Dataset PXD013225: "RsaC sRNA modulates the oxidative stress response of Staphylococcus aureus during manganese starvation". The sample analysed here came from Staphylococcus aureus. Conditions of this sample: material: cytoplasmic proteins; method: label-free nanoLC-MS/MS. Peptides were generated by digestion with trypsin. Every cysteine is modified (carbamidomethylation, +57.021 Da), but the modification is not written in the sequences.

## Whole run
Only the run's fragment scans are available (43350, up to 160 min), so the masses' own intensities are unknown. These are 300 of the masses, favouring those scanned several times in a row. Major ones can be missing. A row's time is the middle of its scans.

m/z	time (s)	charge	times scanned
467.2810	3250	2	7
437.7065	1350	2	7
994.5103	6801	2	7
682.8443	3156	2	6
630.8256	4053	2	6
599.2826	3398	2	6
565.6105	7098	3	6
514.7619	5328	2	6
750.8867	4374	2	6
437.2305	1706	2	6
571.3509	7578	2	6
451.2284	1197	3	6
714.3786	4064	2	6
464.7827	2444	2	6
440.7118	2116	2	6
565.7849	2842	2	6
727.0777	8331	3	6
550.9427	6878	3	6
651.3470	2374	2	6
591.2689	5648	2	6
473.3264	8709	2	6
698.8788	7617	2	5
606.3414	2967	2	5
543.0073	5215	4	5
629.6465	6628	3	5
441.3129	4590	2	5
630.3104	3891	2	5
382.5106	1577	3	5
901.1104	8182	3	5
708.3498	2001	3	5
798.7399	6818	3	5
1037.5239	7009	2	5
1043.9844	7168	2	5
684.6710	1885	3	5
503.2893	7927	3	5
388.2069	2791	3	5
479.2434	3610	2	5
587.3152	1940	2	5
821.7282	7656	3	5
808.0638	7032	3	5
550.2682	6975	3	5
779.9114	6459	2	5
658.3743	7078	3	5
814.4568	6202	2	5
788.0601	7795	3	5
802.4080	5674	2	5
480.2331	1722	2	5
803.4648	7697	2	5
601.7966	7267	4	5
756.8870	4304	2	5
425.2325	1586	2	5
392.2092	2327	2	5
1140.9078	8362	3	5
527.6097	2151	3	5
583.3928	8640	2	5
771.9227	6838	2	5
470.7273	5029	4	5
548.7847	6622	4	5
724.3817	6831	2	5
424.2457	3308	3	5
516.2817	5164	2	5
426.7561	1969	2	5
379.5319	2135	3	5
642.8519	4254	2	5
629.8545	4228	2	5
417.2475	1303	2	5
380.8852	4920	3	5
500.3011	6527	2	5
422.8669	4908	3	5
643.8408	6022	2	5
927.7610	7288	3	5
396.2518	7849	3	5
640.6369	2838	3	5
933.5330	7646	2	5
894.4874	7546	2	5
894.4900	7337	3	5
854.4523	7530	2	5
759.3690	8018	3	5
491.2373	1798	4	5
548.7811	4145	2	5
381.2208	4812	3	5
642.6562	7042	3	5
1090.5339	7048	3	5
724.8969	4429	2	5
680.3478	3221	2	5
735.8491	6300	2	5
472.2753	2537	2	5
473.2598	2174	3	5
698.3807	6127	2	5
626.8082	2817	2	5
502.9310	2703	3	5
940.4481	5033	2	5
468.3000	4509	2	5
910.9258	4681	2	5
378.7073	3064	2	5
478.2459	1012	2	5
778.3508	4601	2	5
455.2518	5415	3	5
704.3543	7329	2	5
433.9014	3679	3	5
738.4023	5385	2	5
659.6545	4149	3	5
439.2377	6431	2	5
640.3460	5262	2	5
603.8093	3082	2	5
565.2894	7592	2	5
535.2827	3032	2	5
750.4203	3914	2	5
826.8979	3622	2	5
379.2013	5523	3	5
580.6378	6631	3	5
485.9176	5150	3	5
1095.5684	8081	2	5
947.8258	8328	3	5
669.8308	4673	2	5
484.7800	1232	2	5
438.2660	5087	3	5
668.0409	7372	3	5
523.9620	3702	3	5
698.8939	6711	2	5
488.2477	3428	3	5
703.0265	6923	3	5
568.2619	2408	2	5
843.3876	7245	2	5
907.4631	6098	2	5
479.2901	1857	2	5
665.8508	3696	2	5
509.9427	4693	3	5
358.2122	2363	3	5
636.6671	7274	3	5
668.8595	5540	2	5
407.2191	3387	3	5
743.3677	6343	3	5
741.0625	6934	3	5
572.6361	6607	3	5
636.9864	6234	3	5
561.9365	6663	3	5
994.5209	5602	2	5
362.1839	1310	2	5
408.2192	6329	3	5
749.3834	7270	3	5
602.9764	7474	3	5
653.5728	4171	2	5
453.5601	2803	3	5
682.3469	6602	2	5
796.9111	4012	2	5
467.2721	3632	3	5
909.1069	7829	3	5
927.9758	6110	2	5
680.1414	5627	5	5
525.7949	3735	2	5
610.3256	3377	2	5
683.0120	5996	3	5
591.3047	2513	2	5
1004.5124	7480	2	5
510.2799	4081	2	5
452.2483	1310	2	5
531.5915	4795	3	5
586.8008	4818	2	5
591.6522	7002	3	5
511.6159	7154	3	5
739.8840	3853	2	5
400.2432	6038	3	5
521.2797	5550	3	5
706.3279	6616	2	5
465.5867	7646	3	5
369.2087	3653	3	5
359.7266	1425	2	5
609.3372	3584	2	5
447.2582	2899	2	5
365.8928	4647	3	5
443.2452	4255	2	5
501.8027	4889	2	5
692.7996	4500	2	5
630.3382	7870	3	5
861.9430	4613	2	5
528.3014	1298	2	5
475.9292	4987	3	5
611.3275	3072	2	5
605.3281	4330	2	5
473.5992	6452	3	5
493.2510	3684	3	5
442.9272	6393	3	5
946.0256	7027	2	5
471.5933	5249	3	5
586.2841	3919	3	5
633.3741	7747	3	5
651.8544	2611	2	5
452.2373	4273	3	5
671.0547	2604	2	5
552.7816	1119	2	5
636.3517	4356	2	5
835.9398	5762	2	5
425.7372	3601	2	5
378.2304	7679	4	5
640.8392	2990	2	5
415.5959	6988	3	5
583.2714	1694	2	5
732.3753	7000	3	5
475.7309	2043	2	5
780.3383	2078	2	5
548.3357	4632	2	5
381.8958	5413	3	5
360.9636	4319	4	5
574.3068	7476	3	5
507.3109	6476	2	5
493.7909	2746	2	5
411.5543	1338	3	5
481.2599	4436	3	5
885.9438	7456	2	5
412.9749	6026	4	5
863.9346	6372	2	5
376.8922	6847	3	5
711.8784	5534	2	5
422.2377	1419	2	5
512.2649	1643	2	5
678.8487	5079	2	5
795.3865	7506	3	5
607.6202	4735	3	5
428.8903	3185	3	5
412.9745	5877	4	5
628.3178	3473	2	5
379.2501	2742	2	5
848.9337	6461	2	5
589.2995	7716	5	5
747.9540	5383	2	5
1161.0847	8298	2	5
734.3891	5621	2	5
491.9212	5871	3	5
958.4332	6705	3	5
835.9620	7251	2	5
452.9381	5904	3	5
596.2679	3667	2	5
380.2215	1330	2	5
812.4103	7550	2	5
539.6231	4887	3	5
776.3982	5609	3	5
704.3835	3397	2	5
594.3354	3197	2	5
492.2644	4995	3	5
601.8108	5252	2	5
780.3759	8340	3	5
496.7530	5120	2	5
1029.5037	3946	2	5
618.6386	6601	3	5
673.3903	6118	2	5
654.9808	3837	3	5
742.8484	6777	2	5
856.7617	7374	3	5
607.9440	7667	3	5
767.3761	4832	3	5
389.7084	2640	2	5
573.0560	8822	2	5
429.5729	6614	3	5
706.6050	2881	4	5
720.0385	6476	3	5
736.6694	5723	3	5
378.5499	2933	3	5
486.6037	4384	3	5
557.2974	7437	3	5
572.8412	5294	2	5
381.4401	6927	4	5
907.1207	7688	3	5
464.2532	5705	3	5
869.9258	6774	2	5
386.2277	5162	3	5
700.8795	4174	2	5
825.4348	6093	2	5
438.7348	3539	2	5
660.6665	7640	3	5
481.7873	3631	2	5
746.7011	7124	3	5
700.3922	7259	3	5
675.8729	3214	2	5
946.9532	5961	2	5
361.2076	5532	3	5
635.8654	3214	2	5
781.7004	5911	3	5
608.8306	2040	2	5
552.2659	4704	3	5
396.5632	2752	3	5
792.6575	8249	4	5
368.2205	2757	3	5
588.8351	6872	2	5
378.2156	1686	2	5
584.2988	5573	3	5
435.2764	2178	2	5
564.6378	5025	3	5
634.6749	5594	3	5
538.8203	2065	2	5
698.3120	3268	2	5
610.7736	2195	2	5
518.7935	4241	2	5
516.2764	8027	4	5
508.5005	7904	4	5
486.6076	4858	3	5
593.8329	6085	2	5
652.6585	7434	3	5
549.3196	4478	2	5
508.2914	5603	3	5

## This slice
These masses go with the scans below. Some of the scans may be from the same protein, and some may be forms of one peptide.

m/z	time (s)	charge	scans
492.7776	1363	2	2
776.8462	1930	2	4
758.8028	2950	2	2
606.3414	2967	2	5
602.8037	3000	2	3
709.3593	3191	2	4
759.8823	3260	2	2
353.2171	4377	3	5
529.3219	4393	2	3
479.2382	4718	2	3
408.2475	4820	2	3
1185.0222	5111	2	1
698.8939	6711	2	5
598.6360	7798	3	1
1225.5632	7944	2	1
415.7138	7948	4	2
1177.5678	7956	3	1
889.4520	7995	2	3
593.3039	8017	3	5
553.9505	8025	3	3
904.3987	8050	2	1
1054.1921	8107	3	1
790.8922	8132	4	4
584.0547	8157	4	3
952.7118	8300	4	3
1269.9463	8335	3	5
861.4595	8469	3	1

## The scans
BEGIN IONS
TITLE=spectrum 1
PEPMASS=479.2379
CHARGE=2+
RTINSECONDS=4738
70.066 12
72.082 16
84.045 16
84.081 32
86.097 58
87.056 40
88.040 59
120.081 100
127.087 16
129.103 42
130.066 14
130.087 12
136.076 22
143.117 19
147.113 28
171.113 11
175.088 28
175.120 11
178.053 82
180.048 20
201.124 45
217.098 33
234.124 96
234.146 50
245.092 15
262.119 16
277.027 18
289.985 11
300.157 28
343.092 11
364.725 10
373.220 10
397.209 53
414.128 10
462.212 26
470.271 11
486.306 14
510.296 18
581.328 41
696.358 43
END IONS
Matched peaks:
  147.113 y1 +K
  234.146 y2 +S
  397.209 y3 +Y
  510.296 y4 +L
  581.328 y5 +A
  696.358 y6 +D
  262.119 b2 +NF
  129.103 y1-18
  130.087 y1-17
  245.092 b2-17
  87.056 a1
  234.124 a2
  300.157 internal DAL
  84.081 K-17 immonium
  86.097 L/I immonium
  88.040 D immonium
  120.081 F immonium
  136.076 Y immonium
Best hit: NFDALYSK, 99%

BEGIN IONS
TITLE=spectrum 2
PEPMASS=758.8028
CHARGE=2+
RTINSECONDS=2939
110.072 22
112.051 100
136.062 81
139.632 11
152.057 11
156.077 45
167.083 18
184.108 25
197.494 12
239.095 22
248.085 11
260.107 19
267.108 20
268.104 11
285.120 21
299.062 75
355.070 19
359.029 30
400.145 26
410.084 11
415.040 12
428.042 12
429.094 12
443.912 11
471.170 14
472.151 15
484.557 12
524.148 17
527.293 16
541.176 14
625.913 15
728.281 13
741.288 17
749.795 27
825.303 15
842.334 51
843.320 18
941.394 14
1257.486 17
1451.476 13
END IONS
Matched peaks:
  156.077 y1 +H
  285.120 y2 +E
  400.145 y3 +D
  728.281 y6 +NDV
  842.334 y7 +N
  941.394 y8 +V
  1257.486 y11 +NDS
  260.107 b2 +QM
  267.108 y2-18
  825.303 y7-17
  471.170 b4-18
  472.151 b4-17
  749.795 precursor-18^2+
  110.072 H immonium
Best hit: QMNDSVNNDVDEH, 99%

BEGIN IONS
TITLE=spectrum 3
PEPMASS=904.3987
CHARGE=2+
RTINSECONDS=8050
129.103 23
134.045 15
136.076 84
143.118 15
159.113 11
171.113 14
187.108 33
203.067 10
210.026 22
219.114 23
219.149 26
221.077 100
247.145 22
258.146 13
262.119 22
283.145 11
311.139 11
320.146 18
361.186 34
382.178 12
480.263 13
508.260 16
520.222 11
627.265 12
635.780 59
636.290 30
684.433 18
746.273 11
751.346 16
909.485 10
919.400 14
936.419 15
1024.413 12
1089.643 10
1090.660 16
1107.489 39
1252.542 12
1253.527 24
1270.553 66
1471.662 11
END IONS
Matched peaks:
  134.045 y1 +D
  221.077 y2 +S
  320.146 y3 +V
  247.145 b2 +VF
  361.186 b3 +N
  508.260 b4 +F
  751.346 b6 +QD
  936.419 b8 +GQ
  1107.489 b10 +GN
  1270.553 b11 +Y
  203.067 y2-18
  919.400 b8-17
  1252.542 b11-18
  1253.527 b11-17
  219.149 a2
  480.263 a4
  143.118 internal AV-28
  159.113 internal VS-28
  171.113 internal AV
  187.108 internal VS
  219.114 internal FA
  258.146 internal AVS
  262.119 internal FN
  283.145 internal YF-28
  311.139 internal YF
  382.178 internal YFA
  136.076 Y immonium
Best hit: VFNFQDGQGNYFAVSD, 99%

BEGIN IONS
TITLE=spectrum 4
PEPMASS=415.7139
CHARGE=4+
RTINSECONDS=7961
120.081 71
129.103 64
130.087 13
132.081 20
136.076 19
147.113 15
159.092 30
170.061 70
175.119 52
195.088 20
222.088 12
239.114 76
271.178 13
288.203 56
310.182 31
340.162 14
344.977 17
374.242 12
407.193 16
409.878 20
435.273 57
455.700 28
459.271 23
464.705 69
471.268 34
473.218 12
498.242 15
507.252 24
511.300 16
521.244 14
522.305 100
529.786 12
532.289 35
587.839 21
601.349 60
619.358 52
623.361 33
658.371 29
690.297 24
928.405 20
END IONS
Matched peaks:
  175.119 y1 +R
  288.203 y2 +I
  435.273 y3 +F
  522.305 y4 +S
  619.358 y5 +P
  310.182 y5^2+
  239.114 b2 +TH
  340.162 b3 +T
  407.193 b7^2+
  928.405 b8 +D
  464.705 b8^2+
  521.244 b9^2+ +I
  271.178 y2-17
  601.349 y5-18
  455.700 b8-18^2+
  120.081 F immonium
Best hit: THTTKEDDIPSFIR, 99%

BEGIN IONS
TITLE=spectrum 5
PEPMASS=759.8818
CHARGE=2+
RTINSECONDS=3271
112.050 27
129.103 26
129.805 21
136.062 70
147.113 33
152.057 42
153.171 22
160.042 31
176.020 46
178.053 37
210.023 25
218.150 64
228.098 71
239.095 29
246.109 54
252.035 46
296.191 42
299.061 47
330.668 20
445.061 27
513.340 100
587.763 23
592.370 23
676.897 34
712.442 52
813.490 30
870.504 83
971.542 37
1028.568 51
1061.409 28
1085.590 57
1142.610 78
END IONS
Matched peaks:
  147.113 y1 +K
  218.150 y2 +A
  513.340 y5 +PVV
  712.442 y8 +GAA
  813.490 y9 +T
  870.504 y10 +G
  971.542 y11 +T
  1028.568 y12 +G
  1085.590 y13 +G
  1142.610 y14 +G
  246.109 b3 +TSG
  129.103 y1-18
  228.098 b3-18
Best hit: TSGMGGGTGTGAAPVVAK, 99%

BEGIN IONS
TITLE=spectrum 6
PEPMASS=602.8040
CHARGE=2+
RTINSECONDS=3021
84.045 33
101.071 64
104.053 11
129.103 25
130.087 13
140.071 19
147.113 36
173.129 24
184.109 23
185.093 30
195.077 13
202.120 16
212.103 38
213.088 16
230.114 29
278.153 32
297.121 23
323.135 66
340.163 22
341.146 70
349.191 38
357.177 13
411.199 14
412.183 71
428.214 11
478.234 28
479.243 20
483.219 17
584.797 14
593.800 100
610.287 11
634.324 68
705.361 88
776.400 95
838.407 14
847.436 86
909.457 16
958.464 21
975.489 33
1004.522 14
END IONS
Matched peaks:
  147.113 y1 +K
  278.153 y2 +M
  349.191 y3 +A
  478.234 y4 +E
  634.324 y6 +GV
  705.361 y7 +A
  776.400 y8 +A
  847.436 y9 +A
  975.489 y10 +Q
  230.114 b2 +QT
  129.103 y1-18
  130.087 y1-17
  958.464 y10-17
  479.243 y10-18^2+
  212.103 b2-18
  213.088 b2-17
  340.163 b3-18
  341.146 b3-17
  411.199 b4-18
  412.183 b4-17
  483.219 b5-17
  838.407 b9-18
  101.071 a1
  202.120 a2
  593.800 precursor-18^2+
  357.177 internal AGVE
  84.045 E-18 immonium
  104.053 M immonium
Best hit: QTQAAAGVEAMK, 99%

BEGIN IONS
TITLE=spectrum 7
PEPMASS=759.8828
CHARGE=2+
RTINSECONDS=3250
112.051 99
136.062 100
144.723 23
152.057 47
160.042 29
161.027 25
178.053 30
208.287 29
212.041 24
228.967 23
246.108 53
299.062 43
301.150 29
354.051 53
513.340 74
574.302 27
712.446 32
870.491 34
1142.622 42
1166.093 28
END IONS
The same precursor as scan 5 and at about the same time. Recurring here: that scan's b3, y5, y8, y10 and y14.
Matched peaks:
  513.340 y5
  712.446 y8 +GAA
  870.491 y10 +GT
  1142.622 y14
  246.108 b3 +TSG
  301.150 internal TGAA
Best hit: TSGMGGGTGTGAAPVVAK, 90%

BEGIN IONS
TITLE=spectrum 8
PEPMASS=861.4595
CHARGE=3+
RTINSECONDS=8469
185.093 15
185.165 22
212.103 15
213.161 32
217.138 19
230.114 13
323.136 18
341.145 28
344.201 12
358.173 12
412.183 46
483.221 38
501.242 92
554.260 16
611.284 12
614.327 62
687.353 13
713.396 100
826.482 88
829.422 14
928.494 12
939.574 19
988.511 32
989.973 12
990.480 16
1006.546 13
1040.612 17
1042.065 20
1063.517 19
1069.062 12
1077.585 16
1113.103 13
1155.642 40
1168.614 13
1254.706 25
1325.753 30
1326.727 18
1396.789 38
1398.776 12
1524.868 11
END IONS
Matched peaks:
  501.242 y4
  614.327 y5 +I
  713.396 y6 +V
  826.482 y7 +I
  1040.612 y9 +TL
  1155.642 y10 +D
  1254.706 y11 +V
  1325.753 y12 +A
  1396.789 y13 +A
  1524.868 y14 +K
  928.494 y17^2+ +EAM
  1006.546 y19^2+ +GV
  1042.065 y20^2+ +A
  1077.585 y21^2+ +A
  1113.103 y22^2+ +A
  230.114 b2 +QT
  358.173 b3 +Q
  1069.062 y21-17^2+
  1168.614 y23-17^2+
  212.103 b2-18
  341.145 b3-17
  412.183 b4-17
  483.221 b5-17
  554.260 b6-17
  611.284 b7-17
  185.165 internal IV-28
  213.161 internal IV
Best hit: QTQAAAGVEAMKAAVDTLIVIPNDR, 99%

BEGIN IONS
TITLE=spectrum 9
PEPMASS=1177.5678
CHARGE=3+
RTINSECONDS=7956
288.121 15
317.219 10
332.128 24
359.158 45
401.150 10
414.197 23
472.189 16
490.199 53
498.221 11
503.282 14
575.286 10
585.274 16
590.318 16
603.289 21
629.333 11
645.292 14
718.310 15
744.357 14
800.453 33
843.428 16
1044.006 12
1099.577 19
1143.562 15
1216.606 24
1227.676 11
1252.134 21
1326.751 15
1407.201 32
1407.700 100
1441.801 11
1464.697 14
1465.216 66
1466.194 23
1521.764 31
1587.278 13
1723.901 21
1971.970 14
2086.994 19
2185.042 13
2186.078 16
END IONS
Matched peaks:
  317.219 y3 +LGK
  503.282 y5 +GE
  590.318 y6 +S
  800.453 y8 +PL
  1099.577 y11 +GNQ
  1227.676 y12 +K
  1326.751 y13 +V
  1723.901 y17
  2185.042 y21
  1407.201 y27^2+
  1464.697 y28^2+ +D
  359.158 b4
  490.199 b5 +M
  603.289 b6 +I
  718.310 b7 +D
  472.189 b5-18
  585.274 b6-18
  575.286 a6
  288.121 internal SAE
  332.128 internal AEM
  629.333 internal PDVAFV
  1407.700 y27^2+ 13C
Best hit: ASAEMIDPDVAFVVDCSPANDVKGNQPLSGELGK, 90%

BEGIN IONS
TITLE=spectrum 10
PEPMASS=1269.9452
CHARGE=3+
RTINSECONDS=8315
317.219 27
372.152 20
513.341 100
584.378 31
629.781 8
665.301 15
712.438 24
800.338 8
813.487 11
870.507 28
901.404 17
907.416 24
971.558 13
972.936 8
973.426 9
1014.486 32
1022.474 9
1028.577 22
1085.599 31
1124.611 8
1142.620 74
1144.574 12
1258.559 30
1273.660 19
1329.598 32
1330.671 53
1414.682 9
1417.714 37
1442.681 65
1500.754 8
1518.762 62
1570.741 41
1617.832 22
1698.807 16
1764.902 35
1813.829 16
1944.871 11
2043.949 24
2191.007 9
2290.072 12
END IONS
Compared with scan 7, the neutral mass is about 2289.06 Da heavier. The peaks in common include that scan's y5, y8, y10 and y14.
Matched peaks:
  317.219 y3 +VAK
  513.341 y5 +PV
  584.378 y6 +A
  712.438 y8 +GA
  813.487 y9 +T
  870.507 y10 +G
  971.558 y11 +T
  1028.577 y12 +G
  1085.599 y13 +G
  1142.620 y14 +G
  1273.660 y15 +M
  1330.671 y16 +G
  1417.714 y17 +S
  1518.762 y18 +T
  1617.832 y19 +V
  1764.902 y20 +F
  901.404 b8
  1014.486 b9 +I
  1258.559 b11 +ED
  629.781 b11^2+
  1329.598 b12 +A
  665.301 b12^2+
  1442.681 b13 +I
  1570.741 b14 +Q
  1698.807 b16 +GA
  1813.829 b17 +D
  907.416 b17^2+
  1944.871 b18 +M
  972.936 b18^2+
  2043.949 b19 +V
  1022.474 b19^2+
  2191.007 b20 +F
  2290.072 b21 +V
  1124.611 y14-18
  1500.754 y18-18
  1414.682 a13
  372.152 internal QGAD
Best hit: AAEESREQIEDAIQGADMVFVTSGMGGGTGTGAAPVVAK, 99%

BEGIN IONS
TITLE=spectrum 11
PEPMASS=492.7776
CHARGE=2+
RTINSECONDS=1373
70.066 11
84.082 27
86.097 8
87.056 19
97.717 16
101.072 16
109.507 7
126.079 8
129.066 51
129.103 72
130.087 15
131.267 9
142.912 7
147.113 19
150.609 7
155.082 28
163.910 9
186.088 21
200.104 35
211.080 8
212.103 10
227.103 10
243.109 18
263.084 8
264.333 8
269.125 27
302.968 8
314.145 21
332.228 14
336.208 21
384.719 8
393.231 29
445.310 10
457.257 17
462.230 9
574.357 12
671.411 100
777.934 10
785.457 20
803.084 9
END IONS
Matched peaks:
  147.113 y1 +K
  332.228 y3 +GK
  445.310 y4 +I
  574.357 y5 +E
  671.411 y6 +P
  336.208 y6^2+
  785.457 y7 +N
  393.231 y7^2+
  457.257 y9^2+ +GA
  129.066 b2 +AG
  200.104 b3 +A
  314.145 b4 +N
  129.103 y1-18
  130.087 y1-17
  384.719 y7-17^2+
  101.072 a2
  186.088 internal AN
  212.103 internal NP
  227.103 internal PE
  243.109 internal GAN
  70.066 P immonium
  84.082 K-17 immonium
  86.097 L/I immonium
  87.056 N immonium
Best hit: AGANPEIGKK, 99%

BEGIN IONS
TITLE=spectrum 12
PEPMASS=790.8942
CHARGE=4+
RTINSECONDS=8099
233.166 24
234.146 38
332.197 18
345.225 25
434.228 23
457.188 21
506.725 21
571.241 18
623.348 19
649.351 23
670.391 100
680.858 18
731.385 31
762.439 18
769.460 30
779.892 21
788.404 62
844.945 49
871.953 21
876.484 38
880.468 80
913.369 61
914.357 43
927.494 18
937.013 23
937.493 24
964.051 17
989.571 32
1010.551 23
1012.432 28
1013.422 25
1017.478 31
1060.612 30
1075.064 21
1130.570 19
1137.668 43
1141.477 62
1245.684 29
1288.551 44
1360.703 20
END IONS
Matched peaks:
  234.146 y2 +SK
  434.228 y4 +AE
  649.351 y6 +SK
  762.439 y7 +L
  876.484 y8 +N
  989.571 y9 +L
  1060.612 y10 +A
  1245.684 y12 +GQ
  623.348 y12^2+
  1360.703 y13 +D
  680.858 y13^2+
  731.385 y14^2+ +T
  788.404 y15^2+ +N
  844.945 y16^2+ +I
  880.468 y17^2+ +A
  937.013 y18^2+ +I
  1010.551 y19^2+ +F
  1075.064 y20^2+ +E
  913.369 b8
  457.188 b8^2+
  1012.432 b9 +V
  506.725 b9^2+
  1141.477 b10 +E
  571.241 b10^2+
  1288.551 b11 +F
  779.892 y15-17^2+
  871.953 y17-17^2+
  332.197 internal FIA
Best hit: MIDHGMNNVEFIAINTDGQALNLSKAESK, 99%

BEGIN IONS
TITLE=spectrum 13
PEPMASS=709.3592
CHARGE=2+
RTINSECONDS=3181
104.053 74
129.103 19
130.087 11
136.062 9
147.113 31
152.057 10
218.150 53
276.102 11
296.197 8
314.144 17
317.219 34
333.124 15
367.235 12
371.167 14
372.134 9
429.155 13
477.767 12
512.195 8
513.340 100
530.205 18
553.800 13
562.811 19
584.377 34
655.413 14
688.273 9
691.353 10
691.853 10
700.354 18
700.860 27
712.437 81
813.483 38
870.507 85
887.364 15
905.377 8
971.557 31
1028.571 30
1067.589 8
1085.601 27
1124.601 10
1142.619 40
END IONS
Relative to scan 5, this peptide measures about 101.05 Da lighter. Shared peaks include that scan's y5, y8, y9, y10, y11, y12, y13 and y14.
Matched peaks:
  147.113 y1 +K
  218.150 y2 +A
  317.219 y3 +V
  513.340 y5 +PV
  584.377 y6 +A
  655.413 y7 +A
  712.437 y8 +G
  813.483 y9 +T
  870.507 y10 +G
  971.557 y11 +T
  1028.571 y12 +G
  1085.601 y13 +G
  1142.619 y14 +G
  276.102 b3 +SGM
  333.124 b4 +G
  905.377 b12
  129.103 y1-18
  130.087 y1-17
  477.767 y11-17^2+
  1067.589 y13-18
  1124.601 y14-18
  562.811 y14-18^2+
  372.134 b5-18
  429.155 b6-18
  530.205 b7-18
  688.273 b9-18
  887.364 b12-18
  700.354 precursor-18^2+
  296.197 internal PVV
  367.235 internal APVV
  104.053 M immonium
  700.860 precursor-18^2+ 13C
Best hit: SGMGGGTGTGAAPVVAK, 99%

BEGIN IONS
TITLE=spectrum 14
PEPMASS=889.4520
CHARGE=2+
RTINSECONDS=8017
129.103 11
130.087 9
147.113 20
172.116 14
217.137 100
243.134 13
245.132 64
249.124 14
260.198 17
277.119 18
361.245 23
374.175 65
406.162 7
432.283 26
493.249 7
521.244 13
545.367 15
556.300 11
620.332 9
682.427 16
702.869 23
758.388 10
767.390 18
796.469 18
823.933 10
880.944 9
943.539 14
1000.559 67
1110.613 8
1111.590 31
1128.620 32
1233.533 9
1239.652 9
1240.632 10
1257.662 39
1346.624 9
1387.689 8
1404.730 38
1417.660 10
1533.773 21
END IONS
Matched peaks:
  147.113 y1 +K
  260.198 y2 +L
  361.245 y3 +T
  432.283 y4 +A
  545.367 y5 +L
  682.427 y6 +H
  796.469 y7 +N
  943.539 y8 +F
  1000.559 y9 +G
  1128.620 y10 +Q
  1257.662 y11 +E
  1404.730 y12 +F
  702.869 y12^2+
  1533.773 y13 +E
  767.390 y13^2+
  823.933 y14^2+ +L
  245.132 b2 +ML
  374.175 b3 +E
  521.244 b4 +F
  1233.533 b10
  1346.624 b11 +L
  1417.660 b12 +A
  129.103 y1-18
  130.087 y1-17
  1110.613 y10-18
  1111.590 y10-17
  556.300 y10-17^2+
  1239.652 y11-18
  1240.632 y11-17
  620.332 y11-18^2+
  758.388 y13-18^2+
  217.137 a2
  493.249 a4
  880.944 precursor-17^2+
  243.134 internal LE
  249.124 internal EF-28
  277.119 internal EF
  406.162 internal EFE
Best hit: MLEFEQGFNHLATLK, 99%

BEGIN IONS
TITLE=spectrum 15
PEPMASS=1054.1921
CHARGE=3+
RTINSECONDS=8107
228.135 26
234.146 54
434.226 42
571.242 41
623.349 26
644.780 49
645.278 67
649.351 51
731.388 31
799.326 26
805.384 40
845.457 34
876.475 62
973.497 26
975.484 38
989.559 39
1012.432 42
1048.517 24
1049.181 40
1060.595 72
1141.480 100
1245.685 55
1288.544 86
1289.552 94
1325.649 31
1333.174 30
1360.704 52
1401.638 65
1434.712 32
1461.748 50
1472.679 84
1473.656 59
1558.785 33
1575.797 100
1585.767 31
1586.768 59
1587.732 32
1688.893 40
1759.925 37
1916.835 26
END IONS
The same neutral mass as scan 12, at another charge and at about the same time. Recurring here: scan 12's y6, y8, y9, y10, y12, y12^2+, y13 and y14^2+.
Matched peaks:
  234.146 y2 +SK
  434.226 y4 +AE
  649.351 y6 +SK
  876.475 y8 +NL
  989.559 y9 +L
  1060.595 y10 +A
  1245.685 y12 +GQ
  623.349 y12^2+
  1360.704 y13 +D
  1461.748 y14 +T
  731.388 y14^2+
  1575.797 y15 +N
  1688.893 y16 +I
  1759.925 y17 +A
  799.326 b7
  1012.432 b9 +NV
  1141.480 b10 +E
  571.242 b10^2+
  1288.544 b11 +F
  644.780 b11^2+
  1401.638 b12 +I
  1472.679 b13 +A
  1585.767 b14 +I
  1558.785 y15-17
  1048.517 precursor-17^3+
  228.135 internal IN
  645.278 b11^2+ 13C
  1289.552 b11 13C
  1586.768 b14 13C
Best hit: MIDHGMNNVEFIAINTDGQALNLSKAESK, 90%

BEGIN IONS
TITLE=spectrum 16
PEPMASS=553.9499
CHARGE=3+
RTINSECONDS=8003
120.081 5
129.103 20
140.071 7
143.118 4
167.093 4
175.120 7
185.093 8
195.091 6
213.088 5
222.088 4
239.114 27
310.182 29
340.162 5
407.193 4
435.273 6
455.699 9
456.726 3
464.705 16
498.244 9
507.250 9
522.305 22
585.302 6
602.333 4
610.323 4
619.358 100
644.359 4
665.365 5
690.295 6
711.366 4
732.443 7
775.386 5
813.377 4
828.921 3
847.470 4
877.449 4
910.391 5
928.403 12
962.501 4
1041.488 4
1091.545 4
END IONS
The same neutral mass as scan 4, at another charge. Recurring here: scan 4's b7^2+, b8, b8^2+, y1, y3, y4, y5 and y5^2+.
Matched peaks:
  175.120 y1 +R
  435.273 y3 +FI
  522.305 y4 +S
  619.358 y5 +P
  310.182 y5^2+
  732.443 y6 +I
  847.470 y7 +D
  962.501 y8 +D
  1091.545 y9 +E
  610.323 y10^2+ +K
  711.366 y12^2+ +TT
  239.114 b2 +TH
  340.162 b3 +T
  813.377 b7
  407.193 b7^2+
  928.403 b8 +D
  464.705 b8^2+
  1041.488 b9 +I
  602.333 y5-17
  910.391 b8-18
  455.699 b8-18^2+
  185.093 internal PS
  120.081 F immonium
Best hit: THTTKEDDIPSFIR, 99%

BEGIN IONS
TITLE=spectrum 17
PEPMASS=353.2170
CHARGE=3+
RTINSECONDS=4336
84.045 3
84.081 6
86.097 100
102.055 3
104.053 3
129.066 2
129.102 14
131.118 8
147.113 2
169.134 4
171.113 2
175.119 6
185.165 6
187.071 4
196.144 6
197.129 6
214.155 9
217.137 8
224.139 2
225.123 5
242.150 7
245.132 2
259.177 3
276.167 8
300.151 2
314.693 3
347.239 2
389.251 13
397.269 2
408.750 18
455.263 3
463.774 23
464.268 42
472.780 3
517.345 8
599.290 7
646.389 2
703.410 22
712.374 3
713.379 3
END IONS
Matched peaks:
  175.119 y1 +R
  276.167 y2 +T
  389.251 y3 +L
  517.345 y4 +K
  259.177 y4^2+
  646.389 y5 +E
  703.410 y6 +G
  408.750 y7^2+ +I
  472.780 y8^2+ +Q
  242.150 b2 +IQ
  314.693 y5-18^2+
  463.774 y8-18^2+
  464.268 y8-17^2+
  224.139 b2-18
  225.123 b2-17
  214.155 a2
  171.113 internal IG
  187.071 internal GE
  84.045 E-18 immonium
  84.081 K-17 immonium
  86.097 L/I immonium
  102.055 E immonium
Best hit: IQIGEKLTR, 99%

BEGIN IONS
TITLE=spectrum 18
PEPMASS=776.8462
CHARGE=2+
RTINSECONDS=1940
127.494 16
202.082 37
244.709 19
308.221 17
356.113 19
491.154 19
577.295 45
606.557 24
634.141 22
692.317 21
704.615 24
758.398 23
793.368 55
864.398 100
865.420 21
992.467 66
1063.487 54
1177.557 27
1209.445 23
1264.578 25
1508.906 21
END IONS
Matched peaks:
  577.295 y5
  692.317 y6 +D
  793.368 y7 +T
  864.398 y8 +A
  992.467 y9 +Q
  1063.487 y10 +A
  1177.557 y11 +N
  1264.578 y12 +S
  202.082 b2 +SN
Best hit: SNSSNAQATDSVSER, 99%

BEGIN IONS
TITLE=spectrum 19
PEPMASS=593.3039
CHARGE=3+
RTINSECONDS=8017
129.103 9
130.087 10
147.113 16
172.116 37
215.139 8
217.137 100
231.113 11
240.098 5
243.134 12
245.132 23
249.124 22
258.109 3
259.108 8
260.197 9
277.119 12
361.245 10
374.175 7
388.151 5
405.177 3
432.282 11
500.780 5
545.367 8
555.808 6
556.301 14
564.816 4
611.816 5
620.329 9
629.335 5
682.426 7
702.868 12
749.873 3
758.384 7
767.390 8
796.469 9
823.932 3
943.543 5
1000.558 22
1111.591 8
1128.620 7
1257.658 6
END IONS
Same neutral mass as scan 14, at another charge and at about the same time. Shared peaks include scan 14's y7, y8, y9, y10, y11, y12^2+, y13^2+ and y14^2+.
Matched peaks:
  147.113 y1 +K
  260.197 y2 +L
  361.245 y3 +T
  432.282 y4 +A
  545.367 y5 +L
  682.426 y6 +H
  796.469 y7 +N
  943.543 y8 +F
  1000.558 y9 +G
  500.780 y9^2+
  1128.620 y10 +Q
  564.816 y10^2+
  1257.658 y11 +E
  629.335 y11^2+
  702.868 y12^2+ +F
  767.390 y13^2+ +E
  823.932 y14^2+ +L
  245.132 b2 +ML
  374.175 b3 +E
  129.103 y1-18
  130.087 y1-17
  1111.591 y10-17
  555.808 y10-18^2+
  556.301 y10-17^2+
  620.329 y11-18^2+
  758.384 y13-18^2+
  217.137 a2
  215.139 internal TL
  240.098 internal EQ-18
  243.134 internal LE
  249.124 internal EF-28
  258.109 internal EQ
  259.108 internal EF-18
  277.119 internal EF
  405.177 internal FEQ
Best hit: MLEFEQGFNHLATLK, 99%

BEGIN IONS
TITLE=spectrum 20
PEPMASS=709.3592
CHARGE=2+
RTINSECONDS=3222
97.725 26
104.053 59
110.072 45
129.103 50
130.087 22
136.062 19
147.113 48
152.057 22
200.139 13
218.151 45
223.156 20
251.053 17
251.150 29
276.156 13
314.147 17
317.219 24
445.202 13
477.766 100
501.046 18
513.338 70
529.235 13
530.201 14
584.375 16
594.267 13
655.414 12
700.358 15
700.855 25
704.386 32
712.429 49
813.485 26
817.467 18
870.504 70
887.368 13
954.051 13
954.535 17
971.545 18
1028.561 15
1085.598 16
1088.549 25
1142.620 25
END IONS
The same precursor as scan 13. Recurring here: that scan's y7, y8, y9, y10, y11, y12, y13 and y14.
Matched peaks:
  147.113 y1 +K
  218.151 y2 +A
  317.219 y3 +V
  513.338 y5 +PV
  584.375 y6 +A
  655.414 y7 +A
  712.429 y8 +G
  813.485 y9 +T
  870.504 y10 +G
  971.545 y11 +T
  1028.561 y12 +G
  1085.598 y13 +G
  1142.620 y14 +G
  129.103 y1-18
  130.087 y1-17
  200.139 y2-18
  954.535 y11-17
  477.766 y11-17^2+
  530.201 b7-18
  887.368 b12-18
  700.358 precursor-18^2+
  700.855 precursor-17^2+
  104.053 M immonium
Best hit: SGMGGGTGTGAAPVVAK, 99%

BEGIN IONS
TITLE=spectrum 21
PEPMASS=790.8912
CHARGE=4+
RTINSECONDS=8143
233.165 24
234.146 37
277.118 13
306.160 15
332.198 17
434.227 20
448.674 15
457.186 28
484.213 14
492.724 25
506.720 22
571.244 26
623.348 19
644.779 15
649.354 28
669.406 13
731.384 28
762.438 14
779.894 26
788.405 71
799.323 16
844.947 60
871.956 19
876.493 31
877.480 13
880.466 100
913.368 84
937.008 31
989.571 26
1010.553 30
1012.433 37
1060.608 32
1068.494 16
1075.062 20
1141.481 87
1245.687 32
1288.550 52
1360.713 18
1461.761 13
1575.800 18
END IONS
Same precursor as scan 12. The peaks in common include scan 12's y12^2+, y13, y14^2+, y15^2+, y16^2+, y17^2+, y18^2+ and y20^2+.
Matched peaks:
  234.146 y2 +SK
  434.227 y4 +AE
  649.354 y6 +SK
  762.438 y7 +L
  989.571 y9 +LN
  1060.608 y10 +A
  1245.687 y12 +GQ
  623.348 y12^2+
  1360.713 y13 +D
  1461.761 y14 +T
  731.384 y14^2+
  1575.800 y15 +N
  788.405 y15^2+
  844.947 y16^2+ +I
  880.466 y17^2+ +A
  937.008 y18^2+ +I
  1075.062 y20^2+ +EF
  799.323 b7
  913.368 b8 +N
  457.186 b8^2+
  1012.433 b9 +V
  506.720 b9^2+
  1141.481 b10 +E
  571.244 b10^2+
  1288.550 b11 +F
  644.779 b11^2+
  779.894 y15-17^2+
  871.956 y17-17^2+
  448.674 b8-17^2+
  277.118 internal EF
  332.198 internal FIA
Best hit: MIDHGMNNVEFIAINTDGQALNLSKAESK, 99%

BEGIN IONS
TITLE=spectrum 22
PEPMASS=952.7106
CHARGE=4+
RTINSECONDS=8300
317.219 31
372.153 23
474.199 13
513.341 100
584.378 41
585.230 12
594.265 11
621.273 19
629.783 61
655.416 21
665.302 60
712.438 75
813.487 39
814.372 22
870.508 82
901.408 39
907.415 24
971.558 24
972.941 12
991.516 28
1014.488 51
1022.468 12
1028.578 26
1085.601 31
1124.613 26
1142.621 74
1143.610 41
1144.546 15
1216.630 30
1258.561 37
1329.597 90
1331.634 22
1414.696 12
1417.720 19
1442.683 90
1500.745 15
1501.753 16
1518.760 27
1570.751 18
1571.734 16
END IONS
Same neutral mass as scan 10, in a different charge state and at about the same time. Recurring here: scan 10's y9, y10, y11, y12, y13, y14, y17 and y18.
Matched peaks:
  317.219 y3 +VAK
  513.341 y5 +PV
  584.378 y6 +A
  655.416 y7 +A
  712.438 y8 +G
  813.487 y9 +T
  870.508 y10 +G
  971.558 y11 +T
  1028.578 y12 +G
  1085.601 y13 +G
  1142.621 y14 +G
  1417.720 y17 +SGM
  1518.760 y18 +T
  901.408 b8
  1014.488 b9 +I
  1258.561 b11 +ED
  629.783 b11^2+
  1329.597 b12 +A
  665.302 b12^2+
  1442.683 b13 +I
  1570.751 b14 +Q
  907.415 b17^2+ +GAD
  972.941 b18^2+ +M
  1022.468 b19^2+ +V
  1124.613 y14-18
  1500.745 y18-18
  1501.753 y18-17
  621.273 b11-17^2+
  1414.696 a13
  372.153 internal QGAD
Best hit: AAEESREQIEDAIQGADMVFVTSGMGGGTGTGAAPVVAK, 95%; or AAEESREQIEDAIQGADMVFVTAGM[Oxidation]GGGTGTGAAPVVAK, 5%
Another sequence also explains some of the peaks.

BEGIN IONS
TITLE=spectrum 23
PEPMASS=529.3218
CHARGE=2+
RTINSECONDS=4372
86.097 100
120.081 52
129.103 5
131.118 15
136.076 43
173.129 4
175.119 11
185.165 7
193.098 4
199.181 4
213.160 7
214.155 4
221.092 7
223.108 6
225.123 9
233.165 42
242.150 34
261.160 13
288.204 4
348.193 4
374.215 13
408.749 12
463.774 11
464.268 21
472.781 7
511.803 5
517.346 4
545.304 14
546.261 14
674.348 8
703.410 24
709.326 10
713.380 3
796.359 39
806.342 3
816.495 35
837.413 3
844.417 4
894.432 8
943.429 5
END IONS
Same neutral mass as scan 17, at another charge. Recurring here: that scan's b2, y1, y4, y6, y7^2+ and y8^2+.
Matched peaks:
  175.119 y1 +R
  517.346 y4 +KLT
  703.410 y6 +GE
  816.495 y7 +I
  408.749 y7^2+
  472.781 y8^2+ +Q
  242.150 b2 +IQ
  463.774 y8-18^2+
  464.268 y8-17^2+
  225.123 b2-17
  214.155 a2
  86.097 L/I immonium
Best hit: IQIGEKLTR, 99%
Probably mixed in: LFSYGDAQR/2 at m/z 528.76, with b2 261.160, b3 348.193, y3 374.215, y5 546.261, y6 709.326, y7 796.359, y8 943.429

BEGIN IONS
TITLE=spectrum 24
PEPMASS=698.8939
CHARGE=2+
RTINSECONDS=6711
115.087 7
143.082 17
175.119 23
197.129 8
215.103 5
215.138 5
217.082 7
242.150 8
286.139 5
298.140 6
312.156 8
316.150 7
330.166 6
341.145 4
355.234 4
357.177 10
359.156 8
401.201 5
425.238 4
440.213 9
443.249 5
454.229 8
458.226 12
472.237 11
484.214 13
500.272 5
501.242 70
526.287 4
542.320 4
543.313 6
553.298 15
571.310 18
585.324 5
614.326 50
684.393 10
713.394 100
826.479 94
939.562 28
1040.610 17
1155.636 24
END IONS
Compared with scan 8, the neutral mass is about 1185.58 Da lighter. Recurring here: scan 8's y4, y5, y6, y7, y9 and y10.
Matched peaks:
  175.119 y1 +R
  501.242 y4 +PND
  614.326 y5 +I
  713.394 y6 +V
  826.479 y7 +I
  939.562 y8 +L
  1040.610 y9 +T
  1155.636 y10 +D
  143.082 b2 +AA
  242.150 b3 +V
  357.177 b4 +D
  458.226 b5 +T
  571.310 b6 +L
  684.393 b7 +I
  484.214 y4-17
  440.213 b5-18
  553.298 b6-18
  115.087 a2
  543.313 a6
  197.129 internal TL-18
  215.103 internal VD
  215.138 internal TL
  217.082 internal DT
  286.139 internal AVD
  298.140 internal VDT-18
  312.156 internal DTL-18
  316.150 internal VDT
  330.166 internal DTL
  443.249 internal DTLI
Best hit: AAVDTLIVIPNDR, 99%

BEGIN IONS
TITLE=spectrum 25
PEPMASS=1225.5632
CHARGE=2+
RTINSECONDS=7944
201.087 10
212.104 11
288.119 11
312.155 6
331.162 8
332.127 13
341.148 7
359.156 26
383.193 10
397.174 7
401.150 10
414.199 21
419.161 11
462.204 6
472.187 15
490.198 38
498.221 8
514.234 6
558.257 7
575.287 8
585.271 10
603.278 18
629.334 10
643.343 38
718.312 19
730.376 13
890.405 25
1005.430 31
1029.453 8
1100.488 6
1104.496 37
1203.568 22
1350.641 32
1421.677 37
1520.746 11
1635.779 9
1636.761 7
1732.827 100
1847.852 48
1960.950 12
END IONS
Against scan 9, this peptide measures about 1080.57 Da lighter. The peaks in common include that scan's b4, b5, b6 and b7. Shifted by that mass: that scan's y17 to 643.343 (y6 here), y21 to 1104.496 (y10 here).
Matched peaks:
  643.343 y6
  730.376 y7 +S
  890.405 y8 +C
  1005.430 y9 +D
  1104.496 y10 +V
  1203.568 y11 +V
  1350.641 y12 +F
  1421.677 y13 +A
  1520.746 y14 +V
  1635.779 y15 +D
  1732.827 y16 +P
  1847.852 y17 +D
  1960.950 y18 +I
  359.156 b4
  490.198 b5 +M
  603.278 b6 +I
  718.312 b7 +D
  1029.453 b10 +PDV
  1100.488 b11 +A
  212.104 b3-18
  341.148 b4-18
  472.187 b5-18
  585.271 b6-18
  331.162 a4
  462.204 a5
  575.287 a6
  201.087 internal AE
  288.119 internal SAE
  312.155 internal PDV
  332.127 internal AEM
  383.193 internal PDVA
  419.161 internal SAEM
  629.334 internal PDVAFV
Best hit: ASAEMIDPDVAFVVDCSPANDVK, 99%

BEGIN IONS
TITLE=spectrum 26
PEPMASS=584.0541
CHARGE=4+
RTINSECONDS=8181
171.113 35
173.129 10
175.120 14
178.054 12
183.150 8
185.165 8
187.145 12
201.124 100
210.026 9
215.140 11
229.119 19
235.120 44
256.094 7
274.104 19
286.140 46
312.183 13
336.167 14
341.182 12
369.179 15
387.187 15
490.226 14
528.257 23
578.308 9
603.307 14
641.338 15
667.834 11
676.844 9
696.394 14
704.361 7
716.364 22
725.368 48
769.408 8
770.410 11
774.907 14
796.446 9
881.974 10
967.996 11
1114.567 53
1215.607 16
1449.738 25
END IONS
Matched peaks:
  175.120 y1 +R
  312.183 y2 +H
  528.257 y4 +SE
  641.338 y5 +L
  769.408 y6 +Q
  1114.567 y9 +PFT
  1215.607 y10 +T
  676.844 y11^2+ +H
  1449.738 y12 +P
  725.368 y12^2+
  774.907 y13^2+ +V
  881.974 y15^2+ +TI
  967.996 y17^2+ +GD
  171.113 b2 +GI
  286.140 b3 +D
  667.834 y11-18^2+
  716.364 y12-18^2+
  173.129 internal LS-28
  187.145 internal TI-28
  201.124 internal LS
  215.140 internal TI
  229.119 internal ID
  235.120 internal PH
  256.094 internal GDT-18
  274.104 internal GDT
  336.167 internal PHT
  387.187 internal IGDT
Best hit: GIDIGDTIVPHTPFTQLSEHR, 99%

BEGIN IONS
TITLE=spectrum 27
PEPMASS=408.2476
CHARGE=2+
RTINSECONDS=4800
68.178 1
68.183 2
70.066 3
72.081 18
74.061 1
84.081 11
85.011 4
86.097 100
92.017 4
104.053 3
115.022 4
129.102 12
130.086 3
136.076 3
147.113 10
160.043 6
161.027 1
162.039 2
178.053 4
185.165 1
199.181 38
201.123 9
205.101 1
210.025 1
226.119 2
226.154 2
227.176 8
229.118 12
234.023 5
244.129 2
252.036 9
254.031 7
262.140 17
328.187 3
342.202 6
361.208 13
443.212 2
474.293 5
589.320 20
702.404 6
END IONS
Matched peaks:
  147.113 y1 +K
  262.140 y2 +D
  361.208 y3 +V
  474.293 y4 +I
  589.320 y5 +D
  702.404 y6 +L
  227.176 b2 +LL
  342.202 b3 +D
  129.102 y1-18
  130.086 y1-17
  244.129 y2-18
  199.181 a2
  201.123 internal LD-28
  229.118 internal LD
  328.187 internal DIV
  443.212 internal DIVD
  72.081 V immonium
  84.081 K-17 immonium
  86.097 L/I immonium
Best hit: LLDIVDK, 99%

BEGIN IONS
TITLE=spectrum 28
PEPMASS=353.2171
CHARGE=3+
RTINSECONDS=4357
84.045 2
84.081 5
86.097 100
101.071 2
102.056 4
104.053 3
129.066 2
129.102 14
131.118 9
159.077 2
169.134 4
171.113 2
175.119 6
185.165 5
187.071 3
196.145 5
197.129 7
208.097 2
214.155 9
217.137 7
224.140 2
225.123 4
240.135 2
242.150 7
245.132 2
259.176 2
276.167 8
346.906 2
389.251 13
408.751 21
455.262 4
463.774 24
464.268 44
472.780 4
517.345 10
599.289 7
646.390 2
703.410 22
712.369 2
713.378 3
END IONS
The same precursor as scan 17 and at about the same time. Recurring here: scan 17's y2, y3, y4, y4^2+, y5, y6, y7^2+ and y8^2+.
Matched peaks:
  175.119 y1 +R
  276.167 y2 +T
  389.251 y3 +L
  517.345 y4 +K
  259.176 y4^2+
  646.390 y5 +E
  703.410 y6 +G
  408.751 y7^2+ +I
  472.780 y8^2+ +Q
  242.150 b2 +IQ
  463.774 y8-18^2+
  464.268 y8-17^2+
  224.140 b2-18
  225.123 b2-17
  214.155 a2
  159.077 internal GE-28
  171.113 internal IG
  187.071 internal GE
  84.045 E-18 immonium
  84.081 K-17 immonium
  86.097 L/I immonium
  101.071 Q immonium
  102.056 E immonium
Best hit: IQIGEKLTR, 99%

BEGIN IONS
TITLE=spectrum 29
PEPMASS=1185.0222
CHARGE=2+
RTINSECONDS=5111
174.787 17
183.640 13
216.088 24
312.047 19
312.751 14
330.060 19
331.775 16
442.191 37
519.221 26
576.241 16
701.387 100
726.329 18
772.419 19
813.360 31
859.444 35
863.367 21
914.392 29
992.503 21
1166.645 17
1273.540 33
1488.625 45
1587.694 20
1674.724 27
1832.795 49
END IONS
Matched peaks:
  726.329 y6
  813.360 y7 +S
  914.392 y8 +T
  1273.540 y12
  1488.625 y14 +NT
  1587.694 y15 +V
  1674.724 y16 +S
  1832.795 y18 +GT
Best hit: SGSTGFGTSVNTSSNATSKDESFT, 90%

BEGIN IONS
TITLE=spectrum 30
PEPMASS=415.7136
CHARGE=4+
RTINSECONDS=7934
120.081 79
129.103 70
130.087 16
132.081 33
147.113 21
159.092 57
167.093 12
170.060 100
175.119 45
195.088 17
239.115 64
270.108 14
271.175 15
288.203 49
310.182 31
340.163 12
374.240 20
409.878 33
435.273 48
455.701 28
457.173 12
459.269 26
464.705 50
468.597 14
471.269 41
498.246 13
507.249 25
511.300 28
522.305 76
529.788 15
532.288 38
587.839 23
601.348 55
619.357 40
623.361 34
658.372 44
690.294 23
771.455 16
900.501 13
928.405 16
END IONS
The same precursor as scan 4 and at about the same time. Recurring here: that scan's b8, b8^2+, y1, y2, y3, y4, y5 and y5^2+.
Matched peaks:
  175.119 y1 +R
  288.203 y2 +I
  435.273 y3 +F
  522.305 y4 +S
  619.357 y5 +P
  310.182 y5^2+
  239.115 b2 +TH
  340.163 b3 +T
  928.405 b8
  464.705 b8^2+
  271.175 y2-17
  601.348 y5-18
  455.701 b8-18^2+
  120.081 F immonium
Best hit: THTTKEDDIPSFIR, 99%

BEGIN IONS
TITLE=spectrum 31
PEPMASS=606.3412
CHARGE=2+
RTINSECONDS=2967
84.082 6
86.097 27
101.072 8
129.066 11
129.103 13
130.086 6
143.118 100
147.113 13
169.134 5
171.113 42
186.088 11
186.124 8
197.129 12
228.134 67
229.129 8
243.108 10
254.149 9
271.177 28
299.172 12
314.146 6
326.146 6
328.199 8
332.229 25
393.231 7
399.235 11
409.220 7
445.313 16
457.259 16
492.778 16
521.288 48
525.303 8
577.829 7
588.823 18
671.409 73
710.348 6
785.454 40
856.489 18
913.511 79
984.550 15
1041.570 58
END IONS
Compared with scan 11, this peptide measures about 227.13 Da heavier. Recurring here: scan 11's y1, y3, y4, y6, y7, y7^2+ and y9^2+.
Matched peaks:
  147.113 y1 +K
  332.229 y3 +GK
  445.313 y4 +I
  671.409 y6 +PE
  785.454 y7 +N
  393.231 y7^2+
  856.489 y8 +A
  913.511 y9 +G
  457.259 y9^2+
  984.550 y10 +A
  492.778 y10^2+
  1041.570 y11 +G
  521.288 y11^2+
  577.829 y12^2+ +L
  171.113 b2 +GL
  228.134 b3 +G
  299.172 b4 +A
  129.103 y1-18
  130.086 y1-17
  409.220 b6-18
  143.118 a2
  271.177 a4
  101.072 internal GA-28
  129.066 internal GA
  186.088 internal AN
  186.124 internal GK
  243.108 internal GAN
  314.146 internal AGAN
  525.303 internal PEIGK
  84.082 K-17 immonium
  86.097 L/I immonium
Best hit: GLGAGANPEIGKK, 99%

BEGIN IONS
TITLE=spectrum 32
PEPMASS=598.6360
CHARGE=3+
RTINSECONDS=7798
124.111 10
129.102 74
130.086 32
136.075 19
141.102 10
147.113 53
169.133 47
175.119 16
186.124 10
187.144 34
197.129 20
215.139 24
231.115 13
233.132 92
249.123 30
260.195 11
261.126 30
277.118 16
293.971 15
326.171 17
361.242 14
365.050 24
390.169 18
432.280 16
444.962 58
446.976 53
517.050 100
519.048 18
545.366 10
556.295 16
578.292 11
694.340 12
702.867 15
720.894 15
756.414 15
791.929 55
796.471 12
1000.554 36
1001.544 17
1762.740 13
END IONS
Relative to scan 19, the neutral mass is about 16.00 Da heavier. Recurring here: that scan's y1, y2, y3, y4, y5, y7, y9 and y12^2+. Shifted by that mass: that scan's b2 to 261.126, b3 to 390.169.
Matched peaks:
  147.113 y1 +K
  260.195 y2 +L
  361.242 y3 +T
  432.280 y4 +A
  545.366 y5 +L
  796.471 y7 +NH
  1000.554 y9 +GF
  702.867 y12^2+ +FEQ
  261.126 b2 +M[Oxidation]L
  390.169 b3 +E
  129.102 y1-18
  130.086 y1-17
  556.295 y10-17^2+
  197.129 b2-64
  326.171 b3-64
  233.132 a2
Best hit: M[Oxidation]LEFEQGFNHLATLK, 99%

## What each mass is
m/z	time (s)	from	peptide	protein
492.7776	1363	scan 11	AGANPEIGKK	ftsZ
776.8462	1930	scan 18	SNSSNAQATDSVSER	ftsZ
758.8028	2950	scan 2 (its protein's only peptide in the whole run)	QMNDSVNNDVDEH	Thioredoxin (A0A4T9Y4I3) (rests on one peptide)
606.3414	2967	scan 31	GLGAGANPEIGKK	ftsZ
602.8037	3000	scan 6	QTQAAAGVEAMK	ftsZ
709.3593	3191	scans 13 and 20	SGMGGGTGTGAAPVVAK	ftsZ
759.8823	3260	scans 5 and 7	TSGMGGGTGTGAAPVVAK	ftsZ
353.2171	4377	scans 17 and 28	IQIGEKLTR	ftsZ
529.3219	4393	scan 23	IQIGEKLTR	ftsZ
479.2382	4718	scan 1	NFDALYSK	VOC family protein (A0A6B5EDA8)
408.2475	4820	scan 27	LLDIVDK	ftsZ
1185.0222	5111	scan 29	SGSTGFGTSVNTSSNATSKDESFT	ftsZ
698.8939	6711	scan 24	AAVDTLIVIPNDR	ftsZ
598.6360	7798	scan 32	M[Oxidation]LEFEQGFNHLATLK	ftsZ
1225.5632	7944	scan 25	ASAEMIDPDVAFVVDCSPANDVK	Glutamyl aminopeptidase (A0A5S9C4I0)
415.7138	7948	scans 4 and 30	THTTKEDDIPSFIR	ftsZ
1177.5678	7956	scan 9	ASAEMIDPDVAFVVDCSPANDVKGNQPLSGELGK	Glutamyl aminopeptidase (A0A5S9C4I0)
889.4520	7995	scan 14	MLEFEQGFNHLATLK	ftsZ
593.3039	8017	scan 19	MLEFEQGFNHLATLK	ftsZ
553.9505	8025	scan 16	THTTKEDDIPSFIR	ftsZ
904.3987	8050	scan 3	VFNFQDGQGNYFAVSD	VOC family protein (A0A6B5EDA8)
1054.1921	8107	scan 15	MIDHGMNNVEFIAINTDGQALNLSKAESK	ftsZ
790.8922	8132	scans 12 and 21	MIDHGMNNVEFIAINTDGQALNLSKAESK	ftsZ
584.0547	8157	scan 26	GIDIGDTIVPHTPFTQLSEHR	Glutamyl aminopeptidase (A0A5S9C4I0)
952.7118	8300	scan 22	AAEESREQIEDAIQGADMVFVTSGMGGGTGTGAAPVVAK	ftsZ
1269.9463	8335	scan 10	AAEESREQIEDAIQGADMVFVTSGMGGGTGTGAAPVVAK	ftsZ
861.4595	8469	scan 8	QTQAAAGVEAMKAAVDTLIVIPNDR	ftsZ

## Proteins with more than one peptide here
- Scans 1 and 3: 2 peptides of VOC family protein (G0004_04370, A0A6B5EDA8). These scans cover residues 82-89 and 108-123 of its 123 residues.
- Scans 4, 5, 6, 7, 8, 10, 11, 12, 13, 14, 15, 16, 17, 18, 19, 20, 21, 22, 23, 24, 27, 28, 29, 30, 31 and 32: 15 peptides of Cell division protein FtsZ (ftsZ, P0A031). These scans cover residues 1-15, 30-119, 144-175 and 326-378 of its 390 residues.
- Scans 9, 25 and 26: 3 peptides of Glutamyl aminopeptidase (TMSFP482_16540, A0A5S9C4I0). These scans cover residues 155-175 and 223-256 of its 358 residues.